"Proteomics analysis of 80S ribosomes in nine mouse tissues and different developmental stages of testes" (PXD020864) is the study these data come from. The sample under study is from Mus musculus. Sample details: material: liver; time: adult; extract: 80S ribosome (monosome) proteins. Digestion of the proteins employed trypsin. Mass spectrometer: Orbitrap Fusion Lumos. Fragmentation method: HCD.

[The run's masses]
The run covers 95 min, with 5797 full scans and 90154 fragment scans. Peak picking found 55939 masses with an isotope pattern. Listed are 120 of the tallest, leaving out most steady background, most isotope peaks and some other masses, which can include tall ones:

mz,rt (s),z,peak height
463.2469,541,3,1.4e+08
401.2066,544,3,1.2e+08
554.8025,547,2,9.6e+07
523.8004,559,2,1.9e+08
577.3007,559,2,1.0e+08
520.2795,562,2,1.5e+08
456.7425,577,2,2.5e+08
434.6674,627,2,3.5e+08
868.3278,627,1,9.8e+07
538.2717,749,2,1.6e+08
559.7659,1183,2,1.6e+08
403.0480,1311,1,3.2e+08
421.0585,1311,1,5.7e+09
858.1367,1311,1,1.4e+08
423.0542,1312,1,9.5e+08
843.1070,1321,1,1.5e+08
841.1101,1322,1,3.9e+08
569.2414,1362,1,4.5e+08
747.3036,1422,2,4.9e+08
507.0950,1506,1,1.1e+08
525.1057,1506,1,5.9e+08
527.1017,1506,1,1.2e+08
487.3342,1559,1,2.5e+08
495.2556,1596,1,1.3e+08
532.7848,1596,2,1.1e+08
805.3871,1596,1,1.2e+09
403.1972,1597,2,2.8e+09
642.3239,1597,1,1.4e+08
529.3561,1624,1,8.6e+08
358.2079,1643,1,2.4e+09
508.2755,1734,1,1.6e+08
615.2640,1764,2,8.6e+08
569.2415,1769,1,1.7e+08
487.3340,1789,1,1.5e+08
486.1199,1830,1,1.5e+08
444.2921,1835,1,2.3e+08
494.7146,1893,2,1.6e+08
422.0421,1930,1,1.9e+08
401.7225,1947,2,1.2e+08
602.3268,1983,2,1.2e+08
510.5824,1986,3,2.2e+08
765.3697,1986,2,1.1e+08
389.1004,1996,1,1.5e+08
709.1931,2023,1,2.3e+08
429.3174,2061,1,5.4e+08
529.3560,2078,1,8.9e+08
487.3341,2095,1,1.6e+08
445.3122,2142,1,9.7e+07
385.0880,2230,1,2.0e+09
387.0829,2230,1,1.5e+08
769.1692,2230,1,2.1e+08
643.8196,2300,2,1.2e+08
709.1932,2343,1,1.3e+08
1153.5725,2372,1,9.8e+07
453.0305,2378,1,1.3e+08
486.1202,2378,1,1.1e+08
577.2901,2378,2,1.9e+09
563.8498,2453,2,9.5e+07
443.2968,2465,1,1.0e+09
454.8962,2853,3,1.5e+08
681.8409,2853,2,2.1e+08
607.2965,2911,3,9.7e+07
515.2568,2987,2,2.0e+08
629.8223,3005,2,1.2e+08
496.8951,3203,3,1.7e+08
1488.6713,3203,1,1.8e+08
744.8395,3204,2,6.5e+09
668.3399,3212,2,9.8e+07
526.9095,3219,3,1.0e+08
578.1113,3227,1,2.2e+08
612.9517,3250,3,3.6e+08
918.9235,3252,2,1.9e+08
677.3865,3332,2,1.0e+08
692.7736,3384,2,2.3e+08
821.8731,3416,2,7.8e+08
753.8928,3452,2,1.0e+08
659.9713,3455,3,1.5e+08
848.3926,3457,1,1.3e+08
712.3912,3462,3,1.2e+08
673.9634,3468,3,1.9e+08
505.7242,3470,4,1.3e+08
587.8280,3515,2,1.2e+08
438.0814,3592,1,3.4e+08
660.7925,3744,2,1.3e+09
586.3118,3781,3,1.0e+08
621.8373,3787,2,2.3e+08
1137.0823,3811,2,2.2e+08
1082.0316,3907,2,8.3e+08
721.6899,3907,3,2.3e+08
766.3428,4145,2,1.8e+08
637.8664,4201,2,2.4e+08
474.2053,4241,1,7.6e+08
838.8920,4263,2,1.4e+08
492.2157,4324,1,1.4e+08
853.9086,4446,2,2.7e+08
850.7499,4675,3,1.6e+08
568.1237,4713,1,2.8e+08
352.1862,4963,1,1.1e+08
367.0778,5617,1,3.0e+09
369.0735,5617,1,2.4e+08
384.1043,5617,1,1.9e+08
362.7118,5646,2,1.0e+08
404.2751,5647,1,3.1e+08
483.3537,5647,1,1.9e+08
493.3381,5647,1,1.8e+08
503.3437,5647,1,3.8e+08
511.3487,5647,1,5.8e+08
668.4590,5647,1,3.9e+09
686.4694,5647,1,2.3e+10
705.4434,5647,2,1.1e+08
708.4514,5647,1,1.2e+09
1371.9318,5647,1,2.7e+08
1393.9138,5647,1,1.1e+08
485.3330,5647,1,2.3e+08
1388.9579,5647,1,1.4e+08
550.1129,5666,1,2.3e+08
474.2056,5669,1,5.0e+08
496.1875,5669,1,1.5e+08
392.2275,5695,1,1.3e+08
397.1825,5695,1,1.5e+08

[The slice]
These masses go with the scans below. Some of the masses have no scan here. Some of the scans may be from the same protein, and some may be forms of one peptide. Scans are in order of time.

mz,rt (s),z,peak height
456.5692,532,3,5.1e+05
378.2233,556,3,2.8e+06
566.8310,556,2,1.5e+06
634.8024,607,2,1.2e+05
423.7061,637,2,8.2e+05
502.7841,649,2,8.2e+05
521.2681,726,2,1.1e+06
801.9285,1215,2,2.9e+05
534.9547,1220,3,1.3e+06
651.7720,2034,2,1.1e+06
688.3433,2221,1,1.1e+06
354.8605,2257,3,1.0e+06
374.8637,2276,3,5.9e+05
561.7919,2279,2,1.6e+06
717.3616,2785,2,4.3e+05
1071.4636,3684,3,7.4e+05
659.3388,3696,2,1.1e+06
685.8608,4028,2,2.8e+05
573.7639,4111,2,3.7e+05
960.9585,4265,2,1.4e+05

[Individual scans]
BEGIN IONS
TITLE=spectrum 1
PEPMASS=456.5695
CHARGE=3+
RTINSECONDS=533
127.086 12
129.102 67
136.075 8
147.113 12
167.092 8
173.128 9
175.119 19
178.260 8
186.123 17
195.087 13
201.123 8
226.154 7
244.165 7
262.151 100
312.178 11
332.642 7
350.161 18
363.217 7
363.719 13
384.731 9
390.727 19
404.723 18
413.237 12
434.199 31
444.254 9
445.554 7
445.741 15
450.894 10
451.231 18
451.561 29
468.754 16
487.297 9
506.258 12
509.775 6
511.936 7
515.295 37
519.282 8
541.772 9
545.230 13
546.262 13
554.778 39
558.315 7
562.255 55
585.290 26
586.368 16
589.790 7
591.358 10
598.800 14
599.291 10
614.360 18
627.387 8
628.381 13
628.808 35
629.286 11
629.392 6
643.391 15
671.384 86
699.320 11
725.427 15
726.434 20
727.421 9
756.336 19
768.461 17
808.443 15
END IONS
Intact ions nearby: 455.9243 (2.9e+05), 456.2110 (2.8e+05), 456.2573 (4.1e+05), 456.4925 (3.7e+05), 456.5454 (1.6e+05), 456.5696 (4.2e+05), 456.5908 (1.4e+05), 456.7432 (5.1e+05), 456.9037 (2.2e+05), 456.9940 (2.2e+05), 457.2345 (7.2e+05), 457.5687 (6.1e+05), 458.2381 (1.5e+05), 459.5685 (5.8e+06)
Ranked matches:
  K[Carbamyl]C[Carbamidomethyl]GHTNNLRPK, probability 25%
Protein: Ubiquitin-ribosomal protein eL40 fusion protein (Uba52, P62984), if the peptide is right
Ion assignments: 129.102 [y1-H2O]; 147.113 [y1]; 195.087 [b3(2+)]; 226.154 [y2-H2O]; 244.165 [y2]; 413.237 [y7-NH3(2+)]; 450.894 [parent-NH3(3+)]; 509.775 [y9-H2O(2+)]; 589.790 [y10-H2O(2+)]; 598.800 [y10(2+)]; 627.387 [y5]

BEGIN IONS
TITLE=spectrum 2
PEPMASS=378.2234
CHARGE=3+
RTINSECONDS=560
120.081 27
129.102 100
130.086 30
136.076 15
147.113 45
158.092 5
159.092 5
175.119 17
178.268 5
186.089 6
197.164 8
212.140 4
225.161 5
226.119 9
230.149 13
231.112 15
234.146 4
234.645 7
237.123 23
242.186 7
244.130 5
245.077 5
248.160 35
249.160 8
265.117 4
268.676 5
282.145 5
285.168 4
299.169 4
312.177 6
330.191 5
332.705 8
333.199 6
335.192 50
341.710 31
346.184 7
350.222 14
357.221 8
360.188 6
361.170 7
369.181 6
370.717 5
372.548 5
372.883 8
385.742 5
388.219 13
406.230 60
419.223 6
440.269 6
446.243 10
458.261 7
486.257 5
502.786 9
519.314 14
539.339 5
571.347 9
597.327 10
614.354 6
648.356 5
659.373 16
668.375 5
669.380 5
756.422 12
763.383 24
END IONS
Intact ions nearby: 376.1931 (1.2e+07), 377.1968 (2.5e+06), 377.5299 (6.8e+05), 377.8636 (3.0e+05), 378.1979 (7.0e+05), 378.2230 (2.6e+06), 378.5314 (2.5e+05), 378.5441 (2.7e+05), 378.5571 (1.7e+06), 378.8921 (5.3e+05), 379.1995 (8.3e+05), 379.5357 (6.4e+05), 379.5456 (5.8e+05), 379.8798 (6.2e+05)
Ranked matches:
  KLKDELASTK, probability 99%
Protein: B-cell receptor-associated protein 31 (Bcap31, Q61335)
Ion assignments: 129.102 [y1-H2O]; 130.086 [y1-NH3]; 147.113 [y1]; 159.092 [y3-H2O(2+)]; 225.161 [b2-NH3]; 230.149 [y2-H2O]; 234.645 [b4-NH3(2+)]; 242.186 [b2]; 244.130 [int(KD)]; 245.077 [int(DE)]; 248.160 [y2]; 299.169 [b5-NH3(2+)]; 335.192 [y3]; 372.548 [parent-NH3(3+)]; 388.219 [y4-H2O]; 406.230 [y4]; 446.243 [y8(2+)]; 486.257 [int(LKDE)]; 502.786 [y9(2+)]; 519.314 [y5]; 597.327 [b5-NH3]; 614.354 [b5]; 648.356 [y6]; 763.383 [y7]

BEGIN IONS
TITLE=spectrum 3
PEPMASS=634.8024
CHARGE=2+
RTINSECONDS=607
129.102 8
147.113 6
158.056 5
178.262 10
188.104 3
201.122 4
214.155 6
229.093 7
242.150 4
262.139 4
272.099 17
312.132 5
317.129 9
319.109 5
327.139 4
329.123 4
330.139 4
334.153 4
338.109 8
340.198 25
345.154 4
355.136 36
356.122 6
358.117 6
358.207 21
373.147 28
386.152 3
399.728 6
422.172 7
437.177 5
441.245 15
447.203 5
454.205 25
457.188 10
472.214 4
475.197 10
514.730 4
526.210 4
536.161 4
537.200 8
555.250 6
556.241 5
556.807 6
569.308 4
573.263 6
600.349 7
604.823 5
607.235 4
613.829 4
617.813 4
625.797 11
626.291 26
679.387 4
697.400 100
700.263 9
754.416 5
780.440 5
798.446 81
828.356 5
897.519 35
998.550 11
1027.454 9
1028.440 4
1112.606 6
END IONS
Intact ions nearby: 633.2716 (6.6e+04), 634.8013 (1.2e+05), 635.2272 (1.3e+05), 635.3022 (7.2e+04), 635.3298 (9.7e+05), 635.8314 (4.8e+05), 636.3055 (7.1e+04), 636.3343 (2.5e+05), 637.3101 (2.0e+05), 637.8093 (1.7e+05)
Ranked matches:
  QLAQKYN[Deamidated]C[Carbamidomethyl]DK, probability 80%
Protein: Ubiquitin-ribosomal protein eL40 fusion protein (Uba52, P62984), if the peptide is right
Ion assignments: 129.102 [y1-H2O]; 147.113 [y1]; 214.155 [a2]; 242.150 [b2]; 262.139 [y2]; 422.172 [y3]; 441.245 [b4]; 537.200 [y4]; 625.797 [parent-H2O(2+)]; 626.291 [parent-NH3(2+)]; 700.263 [y5]; 828.356 [y6]; 1027.454 [y8]

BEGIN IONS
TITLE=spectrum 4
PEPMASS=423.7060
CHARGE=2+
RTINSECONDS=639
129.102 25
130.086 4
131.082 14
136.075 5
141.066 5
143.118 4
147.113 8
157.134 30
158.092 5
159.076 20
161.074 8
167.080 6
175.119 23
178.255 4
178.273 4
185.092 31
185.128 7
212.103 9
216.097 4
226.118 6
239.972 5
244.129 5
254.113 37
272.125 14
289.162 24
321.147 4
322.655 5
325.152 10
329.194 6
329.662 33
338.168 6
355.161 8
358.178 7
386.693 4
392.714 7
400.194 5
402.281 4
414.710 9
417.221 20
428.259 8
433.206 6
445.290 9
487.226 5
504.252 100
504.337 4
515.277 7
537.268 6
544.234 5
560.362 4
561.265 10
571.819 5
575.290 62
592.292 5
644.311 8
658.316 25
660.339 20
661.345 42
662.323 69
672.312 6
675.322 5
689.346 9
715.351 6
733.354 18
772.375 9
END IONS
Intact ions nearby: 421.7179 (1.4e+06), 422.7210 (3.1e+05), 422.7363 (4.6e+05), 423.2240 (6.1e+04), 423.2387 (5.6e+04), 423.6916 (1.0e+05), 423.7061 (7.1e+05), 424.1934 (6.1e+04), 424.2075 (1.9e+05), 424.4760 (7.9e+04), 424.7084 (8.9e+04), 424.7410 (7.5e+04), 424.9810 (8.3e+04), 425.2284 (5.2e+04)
Ranked matches:
  [Acetyl]-AASASQGGR, probability 99%
Protein: Signal peptidase complex subunit 2 (Spcs2, Q9CYN2)
Ion assignments: 131.082 [int(AS-CO)]; 141.066 [int(AS-H2O)]; 158.092 [y1-NH3]; 159.076 [int(AS)]; 167.080 [b2-H2O]; 175.119 [y1]; 185.092 [b2]; 216.097 [int(SQ)]; 244.129 [a3]; 254.113 [b3-H2O]; 272.125 [b3]; 289.162 [y3]; 322.655 [y7-H2O(2+)]; 325.152 [b4-H2O]; 358.178 [y8-H2O(2+)]; 400.194 [y4-NH3]; 417.221 [y4]; 487.226 [y5-NH3]; 504.252 [y5]; 575.290 [y6]; 644.311 [y7-H2O]; 662.323 [y7]; 715.351 [y8-H2O]; 733.354 [y8]

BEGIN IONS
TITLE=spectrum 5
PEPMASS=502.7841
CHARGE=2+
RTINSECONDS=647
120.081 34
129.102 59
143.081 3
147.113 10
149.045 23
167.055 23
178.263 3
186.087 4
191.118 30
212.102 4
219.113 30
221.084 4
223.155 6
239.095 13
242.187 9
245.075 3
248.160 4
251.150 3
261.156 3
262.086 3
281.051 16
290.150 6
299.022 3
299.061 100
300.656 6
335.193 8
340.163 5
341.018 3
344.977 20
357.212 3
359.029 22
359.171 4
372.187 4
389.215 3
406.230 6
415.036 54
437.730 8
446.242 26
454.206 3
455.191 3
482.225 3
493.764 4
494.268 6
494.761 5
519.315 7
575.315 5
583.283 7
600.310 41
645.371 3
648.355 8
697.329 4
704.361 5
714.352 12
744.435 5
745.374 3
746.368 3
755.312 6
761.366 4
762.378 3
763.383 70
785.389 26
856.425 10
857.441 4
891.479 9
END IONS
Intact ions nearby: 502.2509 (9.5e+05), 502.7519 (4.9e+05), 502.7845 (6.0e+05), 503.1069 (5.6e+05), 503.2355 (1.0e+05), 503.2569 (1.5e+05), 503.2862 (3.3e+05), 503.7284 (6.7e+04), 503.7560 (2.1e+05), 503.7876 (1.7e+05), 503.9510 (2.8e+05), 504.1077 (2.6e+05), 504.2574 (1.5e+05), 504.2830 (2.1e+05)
Compared with scan 2, this peptide measures about 128.09 Da lighter. The peaks in common include scan 2's y1, y2, y3, y4, y5, y6, y7 and y8(2+).
Ranked matches:
  LKDELASTK, probability 99%
Protein: B-cell receptor-associated protein 31 (Bcap31, Q61335)
Ion assignments: 129.102 [y1-H2O]; 147.113 [y1]; 242.187 [b2]; 248.160 [y2]; 335.193 [y3]; 357.212 [b3]; 406.230 [y4]; 437.730 [y8-NH3(2+)]; 446.242 [y8(2+)]; 494.268 [parent-NH3(2+)]; 519.315 [y5]; 648.355 [y6]; 745.374 [y7-H2O]; 763.383 [y7]; 891.479 [y8]
Probably mixed in: FAANPNQNK, charge 2, m/z 502.25; its peaks: 219.113 [b2]; 261.156 [y2]; 290.150 [b3]; 389.215 [y3]; 600.310 [y5]; 714.352 [y6]; 785.389 [y7]; 856.425 [y8]

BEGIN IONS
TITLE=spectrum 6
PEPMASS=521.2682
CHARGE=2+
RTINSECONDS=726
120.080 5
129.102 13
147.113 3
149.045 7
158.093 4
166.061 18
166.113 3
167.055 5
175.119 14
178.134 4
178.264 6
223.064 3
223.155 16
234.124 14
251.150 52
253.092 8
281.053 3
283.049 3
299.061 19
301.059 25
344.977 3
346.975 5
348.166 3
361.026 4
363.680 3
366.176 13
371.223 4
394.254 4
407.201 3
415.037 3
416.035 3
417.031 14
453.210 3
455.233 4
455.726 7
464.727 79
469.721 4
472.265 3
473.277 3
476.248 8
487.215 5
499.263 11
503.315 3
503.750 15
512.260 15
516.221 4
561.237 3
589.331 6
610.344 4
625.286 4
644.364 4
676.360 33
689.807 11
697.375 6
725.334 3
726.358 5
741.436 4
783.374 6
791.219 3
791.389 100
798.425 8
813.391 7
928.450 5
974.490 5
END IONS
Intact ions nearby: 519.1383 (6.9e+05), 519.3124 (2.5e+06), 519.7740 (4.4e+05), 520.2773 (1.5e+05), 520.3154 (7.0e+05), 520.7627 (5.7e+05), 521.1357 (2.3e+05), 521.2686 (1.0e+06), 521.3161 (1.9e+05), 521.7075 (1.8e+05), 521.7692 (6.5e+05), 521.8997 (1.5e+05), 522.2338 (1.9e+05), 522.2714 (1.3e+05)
Ranked matches:
  LHDSLATER, probability 99%
Protein: Signal peptidase complex subunit 2 (Spcs2, Q9CYN2)
Ion assignments: 158.093 [y1-NH3]; 175.119 [y1]; 223.155 [a2]; 251.150 [b2]; 253.092 [int(HD)]; 348.166 [b3-H2O]; 366.176 [b3]; 453.210 [b4]; 455.726 [y8-H2O(2+)]; 464.727 [y8(2+)]; 476.248 [y4]; 512.260 [parent-H2O(2+)]; 589.331 [y5]; 676.360 [y6]; 791.389 [y7]; 928.450 [y8]

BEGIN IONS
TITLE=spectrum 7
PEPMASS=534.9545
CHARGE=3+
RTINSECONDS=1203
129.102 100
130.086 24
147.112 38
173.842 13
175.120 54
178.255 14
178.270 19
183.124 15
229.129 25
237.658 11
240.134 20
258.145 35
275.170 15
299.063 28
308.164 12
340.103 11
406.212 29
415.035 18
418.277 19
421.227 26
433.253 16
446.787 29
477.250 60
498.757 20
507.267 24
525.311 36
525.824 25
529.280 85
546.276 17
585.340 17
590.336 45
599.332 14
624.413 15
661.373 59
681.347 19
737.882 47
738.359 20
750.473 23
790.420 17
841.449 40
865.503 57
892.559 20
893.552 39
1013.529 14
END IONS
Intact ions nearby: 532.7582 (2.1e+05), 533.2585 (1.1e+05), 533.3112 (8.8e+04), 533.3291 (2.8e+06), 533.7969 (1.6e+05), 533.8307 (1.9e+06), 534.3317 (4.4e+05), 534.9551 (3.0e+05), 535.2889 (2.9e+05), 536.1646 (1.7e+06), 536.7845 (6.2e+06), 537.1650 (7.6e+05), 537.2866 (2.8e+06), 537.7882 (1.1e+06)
Ranked matches:
  KLEKAENEALAMQK, probability 99%
Protein: B-cell receptor-associated protein 31 (Bcap31, Q61335)
Ion assignments: 129.102 [y1-H2O]; 130.086 [y1-NH3]; 147.112 [y1]; 258.145 [y2-NH3]; 275.170 [y2]; 406.212 [y3]; 477.250 [y4]; 498.757 [b9-NH3(2+)]; 507.267 [b9(2+)]; 529.280 [parent-NH3(3+)]; 590.336 [y5]; 599.332 [b11(2+)]; 661.373 [y6]; 681.347 [y12(2+)]; 737.882 [y13(2+)]; 790.420 [y7]; 1013.529 [b9]

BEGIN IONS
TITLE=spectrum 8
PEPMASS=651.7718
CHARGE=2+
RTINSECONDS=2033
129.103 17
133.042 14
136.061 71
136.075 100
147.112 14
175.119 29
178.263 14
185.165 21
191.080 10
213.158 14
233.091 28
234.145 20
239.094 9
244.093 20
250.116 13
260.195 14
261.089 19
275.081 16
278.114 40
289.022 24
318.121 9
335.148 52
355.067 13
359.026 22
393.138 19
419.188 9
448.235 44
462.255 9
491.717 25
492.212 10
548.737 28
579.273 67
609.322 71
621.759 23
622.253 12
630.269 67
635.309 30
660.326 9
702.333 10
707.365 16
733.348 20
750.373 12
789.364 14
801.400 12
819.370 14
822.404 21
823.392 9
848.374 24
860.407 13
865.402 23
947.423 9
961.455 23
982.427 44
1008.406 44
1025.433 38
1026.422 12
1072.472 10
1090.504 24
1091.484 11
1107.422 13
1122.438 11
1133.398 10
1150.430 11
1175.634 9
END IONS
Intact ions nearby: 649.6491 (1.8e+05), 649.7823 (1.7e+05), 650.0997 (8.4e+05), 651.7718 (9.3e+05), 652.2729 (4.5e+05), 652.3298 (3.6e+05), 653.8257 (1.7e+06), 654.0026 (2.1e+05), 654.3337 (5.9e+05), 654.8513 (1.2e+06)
Ranked matches:
  YNC[Carbamidomethyl]DK[Carbamyl]MIC[Carbamidomethyl]R, probability 90%
Protein: Ubiquitin-ribosomal protein eL40 fusion protein (Uba52, P62984)
Ion assignments: 133.042 [immonium C(cam)]; 136.075 [immonium Y]; 175.119 [y1]; 250.116 [a2]; 261.089 [b2-NH3]; 278.114 [b2]; 318.121 [y2-NH3]; 335.148 [y2]; 448.235 [y3]; 579.273 [y4]; 733.348 [y5-NH3]; 750.373 [y5]; 848.374 [y6-NH3]; 865.402 [y6]; 1008.406 [y7-NH3]; 1025.433 [y7]; 1122.438 [y8-NH3]

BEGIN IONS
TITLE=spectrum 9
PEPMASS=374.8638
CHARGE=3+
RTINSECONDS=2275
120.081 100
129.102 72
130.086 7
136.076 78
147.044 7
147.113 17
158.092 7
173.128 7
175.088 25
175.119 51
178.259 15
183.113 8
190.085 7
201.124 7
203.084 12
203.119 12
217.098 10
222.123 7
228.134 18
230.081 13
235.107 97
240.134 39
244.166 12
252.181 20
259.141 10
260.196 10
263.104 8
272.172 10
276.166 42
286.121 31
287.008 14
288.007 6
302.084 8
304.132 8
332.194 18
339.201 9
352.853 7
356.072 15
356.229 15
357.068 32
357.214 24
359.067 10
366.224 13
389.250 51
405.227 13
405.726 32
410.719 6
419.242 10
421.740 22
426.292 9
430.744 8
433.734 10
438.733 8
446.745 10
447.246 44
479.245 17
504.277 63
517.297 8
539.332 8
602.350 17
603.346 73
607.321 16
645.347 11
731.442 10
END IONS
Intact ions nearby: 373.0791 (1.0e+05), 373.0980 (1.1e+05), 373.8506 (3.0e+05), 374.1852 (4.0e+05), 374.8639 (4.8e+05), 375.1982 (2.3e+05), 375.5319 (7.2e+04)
Ranked matches:
  DFEKVDLTR, probability 99%
Protein: Ketohexokinase (Khk, P97328)
Ion assignments: 120.081 [immonium F]; 158.092 [y1-NH3]; 175.119 [y1]; 235.107 [a2]; 259.141 [y2-NH3]; 263.104 [b2]; 276.166 [y2]; 339.201 [int(EKV-H2O)]; 357.214 [int(EKV)]; 366.224 [y6(2+)]; 389.250 [y3]; 421.740 [y7-H2O(2+)]; 430.744 [y7(2+)]; 504.277 [y4]; 603.346 [y5]; 731.442 [y6]

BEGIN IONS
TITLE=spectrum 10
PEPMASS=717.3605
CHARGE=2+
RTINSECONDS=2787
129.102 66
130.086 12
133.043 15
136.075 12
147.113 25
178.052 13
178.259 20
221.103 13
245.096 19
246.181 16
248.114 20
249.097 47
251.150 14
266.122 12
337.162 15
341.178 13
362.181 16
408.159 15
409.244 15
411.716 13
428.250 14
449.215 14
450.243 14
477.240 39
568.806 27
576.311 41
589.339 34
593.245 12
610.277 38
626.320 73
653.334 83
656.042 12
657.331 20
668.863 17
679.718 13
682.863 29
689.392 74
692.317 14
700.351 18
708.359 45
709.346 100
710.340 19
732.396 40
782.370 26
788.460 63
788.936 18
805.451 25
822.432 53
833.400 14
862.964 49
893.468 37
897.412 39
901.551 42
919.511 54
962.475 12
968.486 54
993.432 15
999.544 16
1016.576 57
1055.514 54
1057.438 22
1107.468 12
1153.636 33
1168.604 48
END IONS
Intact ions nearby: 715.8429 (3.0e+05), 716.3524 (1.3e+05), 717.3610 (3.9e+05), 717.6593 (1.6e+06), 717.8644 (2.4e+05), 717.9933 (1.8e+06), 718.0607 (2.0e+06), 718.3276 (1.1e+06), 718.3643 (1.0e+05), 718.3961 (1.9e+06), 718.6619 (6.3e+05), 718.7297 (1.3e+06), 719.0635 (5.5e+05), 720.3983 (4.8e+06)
Ranked matches:
  QHLSPVDTAYFR, probability 90%
Protein: Alanine--glyoxylate aminotransferase 2, mitochondrial (Agxt2, Q3UEG6)
Ion assignments: 136.075 [immonium Y]; 248.114 [b2-H2O]; 249.097 [b2-NH3]; 266.122 [b2]; 362.181 [b3-NH3]; 449.215 [b4-NH3]; 653.334 [y11(2+)]; 657.331 [y5]; 708.359 [parent-H2O(2+)]; 968.486 [y8]; 1055.514 [y9]; 1168.604 [y10]
Probably mixed in: QAHLC[Carbamidomethyl]VLASNC[Carbamidomethyl]DEPM[Oxidation]YVK, charge 3, m/z 717.66; its peaks: 147.113 [y1]; 246.181 [y2]; 337.162 [b3]; 409.244 [y3]; 450.243 [b4]; 610.277 [b5]; 709.346 [b6]; 782.370 [y6]; 822.432 [b7]; 893.468 [b8]; 1057.438 [y8]

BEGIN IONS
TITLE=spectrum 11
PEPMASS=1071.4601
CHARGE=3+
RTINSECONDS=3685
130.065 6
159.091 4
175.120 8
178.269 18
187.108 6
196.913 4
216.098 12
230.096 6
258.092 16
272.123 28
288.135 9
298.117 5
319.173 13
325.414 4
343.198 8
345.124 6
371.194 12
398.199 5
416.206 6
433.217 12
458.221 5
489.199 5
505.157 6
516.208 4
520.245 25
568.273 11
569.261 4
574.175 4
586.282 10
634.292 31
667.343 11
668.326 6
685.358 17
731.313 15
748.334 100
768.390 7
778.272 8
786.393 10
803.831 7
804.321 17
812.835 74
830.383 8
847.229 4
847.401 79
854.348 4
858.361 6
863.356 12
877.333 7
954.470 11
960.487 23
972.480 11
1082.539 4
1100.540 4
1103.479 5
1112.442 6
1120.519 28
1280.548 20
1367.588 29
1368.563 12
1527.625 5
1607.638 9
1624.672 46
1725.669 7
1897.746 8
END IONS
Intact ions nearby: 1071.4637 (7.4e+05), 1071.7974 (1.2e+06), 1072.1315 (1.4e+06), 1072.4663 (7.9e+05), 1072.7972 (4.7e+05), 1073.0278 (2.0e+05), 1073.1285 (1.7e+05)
Ranked matches:
  GVDVSQVTWQSQGDTPC[Carbamidomethyl]SC[Carbamidomethyl]C[Carbamidomethyl]IVNNSNGSR, probability 99%
Protein: Ketohexokinase (Khk, P97328)
Ion assignments: 159.091 [immonium W]; 175.120 [y1]; 187.108 [int(VS)]; 216.098 [int(SQ)]; 230.096 [int(PC[Carbamidomethyl]-CO)]; 258.092 [int(PC[Carbamidomethyl])]; 272.123 [b3]; 288.135 [int(TW)]; 319.173 [y3]; 343.198 [a4]; 345.124 [int(PC[Carbamidomethyl]S)]; 371.194 [b4]; 433.217 [y4]; 458.221 [b5]; 505.157 [int(PC[Carbamidomethyl]SC[Carbamidomethyl])]; 520.245 [y5]; 568.273 [b6-H2O]; 569.261 [b6-NH3]; 586.282 [b6]; 634.292 [y6]; 667.343 [b7-H2O]; 668.326 [b7-NH3]; 685.358 [b7]; 731.313 [y7-NH3]; 748.334 [y7]; 768.390 [b8-H2O]; 778.272 [int(PC[Carbamidomethyl]SC[Carbamidomethyl]C[Carbamidomethyl]I)]; 786.393 [b8]; 803.831 [y14-H2O(2+)]; 804.321 [y14-NH3(2+)]; 812.835 [y14(2+)]; 830.383 [y8-NH3]; 847.401 [y8]; 854.348 [y15-H2O(2+)]; 863.356 [y15(2+)]; 954.470 [b9-H2O]; 960.487 [y9]; 972.480 [b9]; 1082.539 [b10-H2O]; 1100.540 [b10]; 1103.479 [y10-NH3]; 1112.442 [y20-NH3(2+)]; 1120.519 [y10]; 1280.548 [y11]; 1367.588 [y12]; 1527.625 [y13]; 1607.638 [y14-NH3]; 1624.672 [y14]; 1897.746 [y17]

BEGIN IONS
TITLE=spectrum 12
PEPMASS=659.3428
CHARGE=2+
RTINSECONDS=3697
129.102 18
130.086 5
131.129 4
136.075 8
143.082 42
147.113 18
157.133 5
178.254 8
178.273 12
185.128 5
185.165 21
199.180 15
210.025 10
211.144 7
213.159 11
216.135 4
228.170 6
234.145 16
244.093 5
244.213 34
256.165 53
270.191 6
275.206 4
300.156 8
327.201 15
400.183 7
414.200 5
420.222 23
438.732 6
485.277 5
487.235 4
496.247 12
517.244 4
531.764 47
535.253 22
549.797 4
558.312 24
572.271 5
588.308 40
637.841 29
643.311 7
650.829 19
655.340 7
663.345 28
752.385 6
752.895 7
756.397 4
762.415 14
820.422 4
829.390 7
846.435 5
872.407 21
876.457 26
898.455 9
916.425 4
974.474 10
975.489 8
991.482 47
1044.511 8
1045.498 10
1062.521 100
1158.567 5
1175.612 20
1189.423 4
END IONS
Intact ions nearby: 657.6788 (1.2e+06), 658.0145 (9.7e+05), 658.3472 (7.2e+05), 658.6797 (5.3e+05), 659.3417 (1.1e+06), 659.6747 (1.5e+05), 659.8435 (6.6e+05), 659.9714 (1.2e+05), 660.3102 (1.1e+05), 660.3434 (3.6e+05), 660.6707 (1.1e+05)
Ranked matches:
  [Carbamyl]-VIADNVKDWSK, probability 85%
Protein: Triosephosphate isomerase (Tpi1, P17751)
Ion assignments: 129.102 [y1-H2O]; 130.086 [y1-NH3]; 143.082 [b1]; 147.113 [y1]; 157.133 [int(IA-CO)]; 185.128 [int(IA)]; 216.135 [y2-H2O]; 228.170 [a2]; 234.145 [y2]; 256.165 [b2]; 300.156 [int(IAD)]; 327.201 [b3]; 400.183 [int(ADNV)]; 414.200 [int(IADN)]; 420.222 [y3]; 438.732 [y7(2+)]; 487.235 [y8-H2O(2+)]; 496.247 [y8(2+)]; 517.244 [y4-H2O]; 531.764 [y9(2+)]; 535.253 [y4]; 588.308 [y10(2+)]; 650.829 [parent-NH3(2+)]; 655.340 [b6]; 663.345 [y5]; 762.415 [y6]; 876.457 [y7]; 898.455 [b8]; 991.482 [y8]; 1044.511 [y9-H2O]; 1045.498 [y9-NH3]; 1062.521 [y9]; 1158.567 [y10-NH3]; 1175.612 [y10]

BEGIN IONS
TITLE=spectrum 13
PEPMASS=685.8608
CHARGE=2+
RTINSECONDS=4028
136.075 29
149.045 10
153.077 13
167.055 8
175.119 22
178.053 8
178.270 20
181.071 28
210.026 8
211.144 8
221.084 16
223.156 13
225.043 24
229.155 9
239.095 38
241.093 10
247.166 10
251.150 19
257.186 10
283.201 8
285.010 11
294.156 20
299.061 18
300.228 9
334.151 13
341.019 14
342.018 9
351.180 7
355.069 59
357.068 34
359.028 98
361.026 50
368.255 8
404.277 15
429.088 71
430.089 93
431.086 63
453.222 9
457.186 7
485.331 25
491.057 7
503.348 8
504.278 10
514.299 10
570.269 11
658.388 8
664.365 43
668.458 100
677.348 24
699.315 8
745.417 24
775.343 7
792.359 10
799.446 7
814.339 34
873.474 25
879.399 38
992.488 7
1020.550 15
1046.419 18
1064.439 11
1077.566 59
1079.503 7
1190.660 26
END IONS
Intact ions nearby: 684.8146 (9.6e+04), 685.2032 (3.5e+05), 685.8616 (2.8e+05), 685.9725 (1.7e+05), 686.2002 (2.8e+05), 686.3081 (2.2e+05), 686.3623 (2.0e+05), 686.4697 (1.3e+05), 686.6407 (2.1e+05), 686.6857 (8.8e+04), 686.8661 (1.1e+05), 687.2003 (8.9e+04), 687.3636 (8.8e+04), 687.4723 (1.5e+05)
Ranked matches:
  [Carbamyl]-HLGFQSAVEALR, probability 80%
Protein: a variant or close relative of Ketohexokinase (Khk, P97328), if the peptide is right
Ion assignments: 153.077 [a1]; 175.119 [y1]; 181.071 [b1]; 294.156 [b2]; 351.180 [b3]; 658.388 [y6]; 677.348 [parent-NH3(2+)]; 745.417 [y7]; 873.474 [y8]; 1020.550 [y9]; 1077.566 [y10]; 1190.660 [y11]

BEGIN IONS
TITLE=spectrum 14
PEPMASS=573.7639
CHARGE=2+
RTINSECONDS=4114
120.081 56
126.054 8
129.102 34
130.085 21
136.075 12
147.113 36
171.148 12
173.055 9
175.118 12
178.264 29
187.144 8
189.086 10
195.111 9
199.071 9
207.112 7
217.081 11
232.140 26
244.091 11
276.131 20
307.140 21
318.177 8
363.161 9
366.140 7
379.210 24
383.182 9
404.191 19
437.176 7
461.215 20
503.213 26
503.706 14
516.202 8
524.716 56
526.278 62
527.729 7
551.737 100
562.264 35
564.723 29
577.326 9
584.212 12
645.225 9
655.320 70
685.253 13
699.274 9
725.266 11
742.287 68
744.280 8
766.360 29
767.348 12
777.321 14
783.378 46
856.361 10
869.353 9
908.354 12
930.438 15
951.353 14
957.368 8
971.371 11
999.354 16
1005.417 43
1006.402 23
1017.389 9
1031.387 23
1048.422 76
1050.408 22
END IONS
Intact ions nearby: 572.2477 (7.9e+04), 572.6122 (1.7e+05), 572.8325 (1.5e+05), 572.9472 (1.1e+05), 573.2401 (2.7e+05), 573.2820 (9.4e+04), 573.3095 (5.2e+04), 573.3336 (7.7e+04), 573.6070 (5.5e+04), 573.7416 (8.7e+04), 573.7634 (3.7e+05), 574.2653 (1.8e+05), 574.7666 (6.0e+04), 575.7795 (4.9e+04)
Ranked matches:
  ESFQEFFGR, probability 99%
Protein: Serum amyloid A-2 protein (Saa2, P05367)
Ion assignments: 120.081 [immonium F]; 175.118 [y1]; 189.086 [a2]; 199.071 [b2-H2O]; 217.081 [b2]; 232.140 [y2]; 379.210 [y3]; 383.182 [y6-H2O(2+)]; 526.278 [y4]; 655.320 [y5]; 766.360 [y6-NH3]; 783.378 [y6]; 930.438 [y7]

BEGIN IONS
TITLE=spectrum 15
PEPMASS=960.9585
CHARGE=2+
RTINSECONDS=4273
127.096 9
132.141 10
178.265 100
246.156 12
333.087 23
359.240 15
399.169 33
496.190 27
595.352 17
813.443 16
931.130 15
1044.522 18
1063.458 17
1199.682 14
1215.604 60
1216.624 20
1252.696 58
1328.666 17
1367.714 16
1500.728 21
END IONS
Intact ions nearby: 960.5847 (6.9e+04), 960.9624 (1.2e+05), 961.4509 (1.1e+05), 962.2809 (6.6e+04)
Ranked matches:
  IFC[Carbamidomethyl]GDLGNEVNDDILAR, probability 90%
Protein: RNA-binding protein 42 (Rbm42, Q91V81)
Ion assignments: 246.156 [y2]; 333.087 [int(C[Carbamidomethyl]GD)]; 359.240 [y3]; 1044.522 [y9]; 1215.604 [y11]; 1328.666 [y12]; 1500.728 [y14]

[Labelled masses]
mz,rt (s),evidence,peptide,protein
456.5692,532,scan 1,K[Carbamyl]C[Carbamidomethyl]GHTNNLRPK (only a guess),"Uba52, if the peptide is right"
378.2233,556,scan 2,KLKDELASTK,Bcap31
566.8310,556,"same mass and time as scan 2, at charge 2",KLKDELASTK,Bcap31
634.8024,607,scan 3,QLAQKYN[Deamidated]C[Carbamidomethyl]DK (uncertain),"Uba52, if the peptide is right"
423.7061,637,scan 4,[Acetyl]-AASASQGGR,Spcs2
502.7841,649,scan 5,LKDELASTK,Bcap31
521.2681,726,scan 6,LHDSLATER,Spcs2
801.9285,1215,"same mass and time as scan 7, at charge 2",KLEKAENEALAMQK,Bcap31
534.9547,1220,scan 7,KLEKAENEALAMQK,Bcap31
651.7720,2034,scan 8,YNC[Carbamidomethyl]DK[Carbamyl]MIC[Carbamidomethyl]R,Uba52
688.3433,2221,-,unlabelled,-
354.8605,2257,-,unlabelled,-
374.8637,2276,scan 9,DFEKVDLTR,Khk
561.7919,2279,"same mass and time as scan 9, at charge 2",DFEKVDLTR,Khk
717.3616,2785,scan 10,QHLSPVDTAYFR,Agxt2
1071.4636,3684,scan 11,GVDVSQVTWQSQGDTPC[Carbamidomethyl]SC[Carbamidomethyl]C[Carbamidomethyl]IVNNSNGSR,Khk
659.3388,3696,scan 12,[Carbamyl]-VIADNVKDWSK,Tpi1
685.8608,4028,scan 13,[Carbamyl]-HLGFQSAVEALR (uncertain),"a variant or close relative of Khk, if the peptide is right"
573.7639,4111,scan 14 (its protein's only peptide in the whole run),ESFQEFFGR,Saa2 (rests on one peptide)
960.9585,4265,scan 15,IFC[Carbamidomethyl]GDLGNEVNDDILAR,Rbm42

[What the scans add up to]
- Scans 2, 5 and 7: 3 peptides of B-cell receptor-associated protein 31 (Bcap31, Q61335). These scans cover residues 189-198 and 200-213 of its 245 residues.
- Scans 4 and 6: 2 peptides of Signal peptidase complex subunit 2 (Spcs2, Q9CYN2). These scans cover residues 2-10 and 215-223 of its 226 residues.
- Scans 9 and 11: 2 peptides of Ketohexokinase (Khk, P97328). These scans cover residues 80-108 and 124-132 of its 298 residues. Scan 13 may belong here too.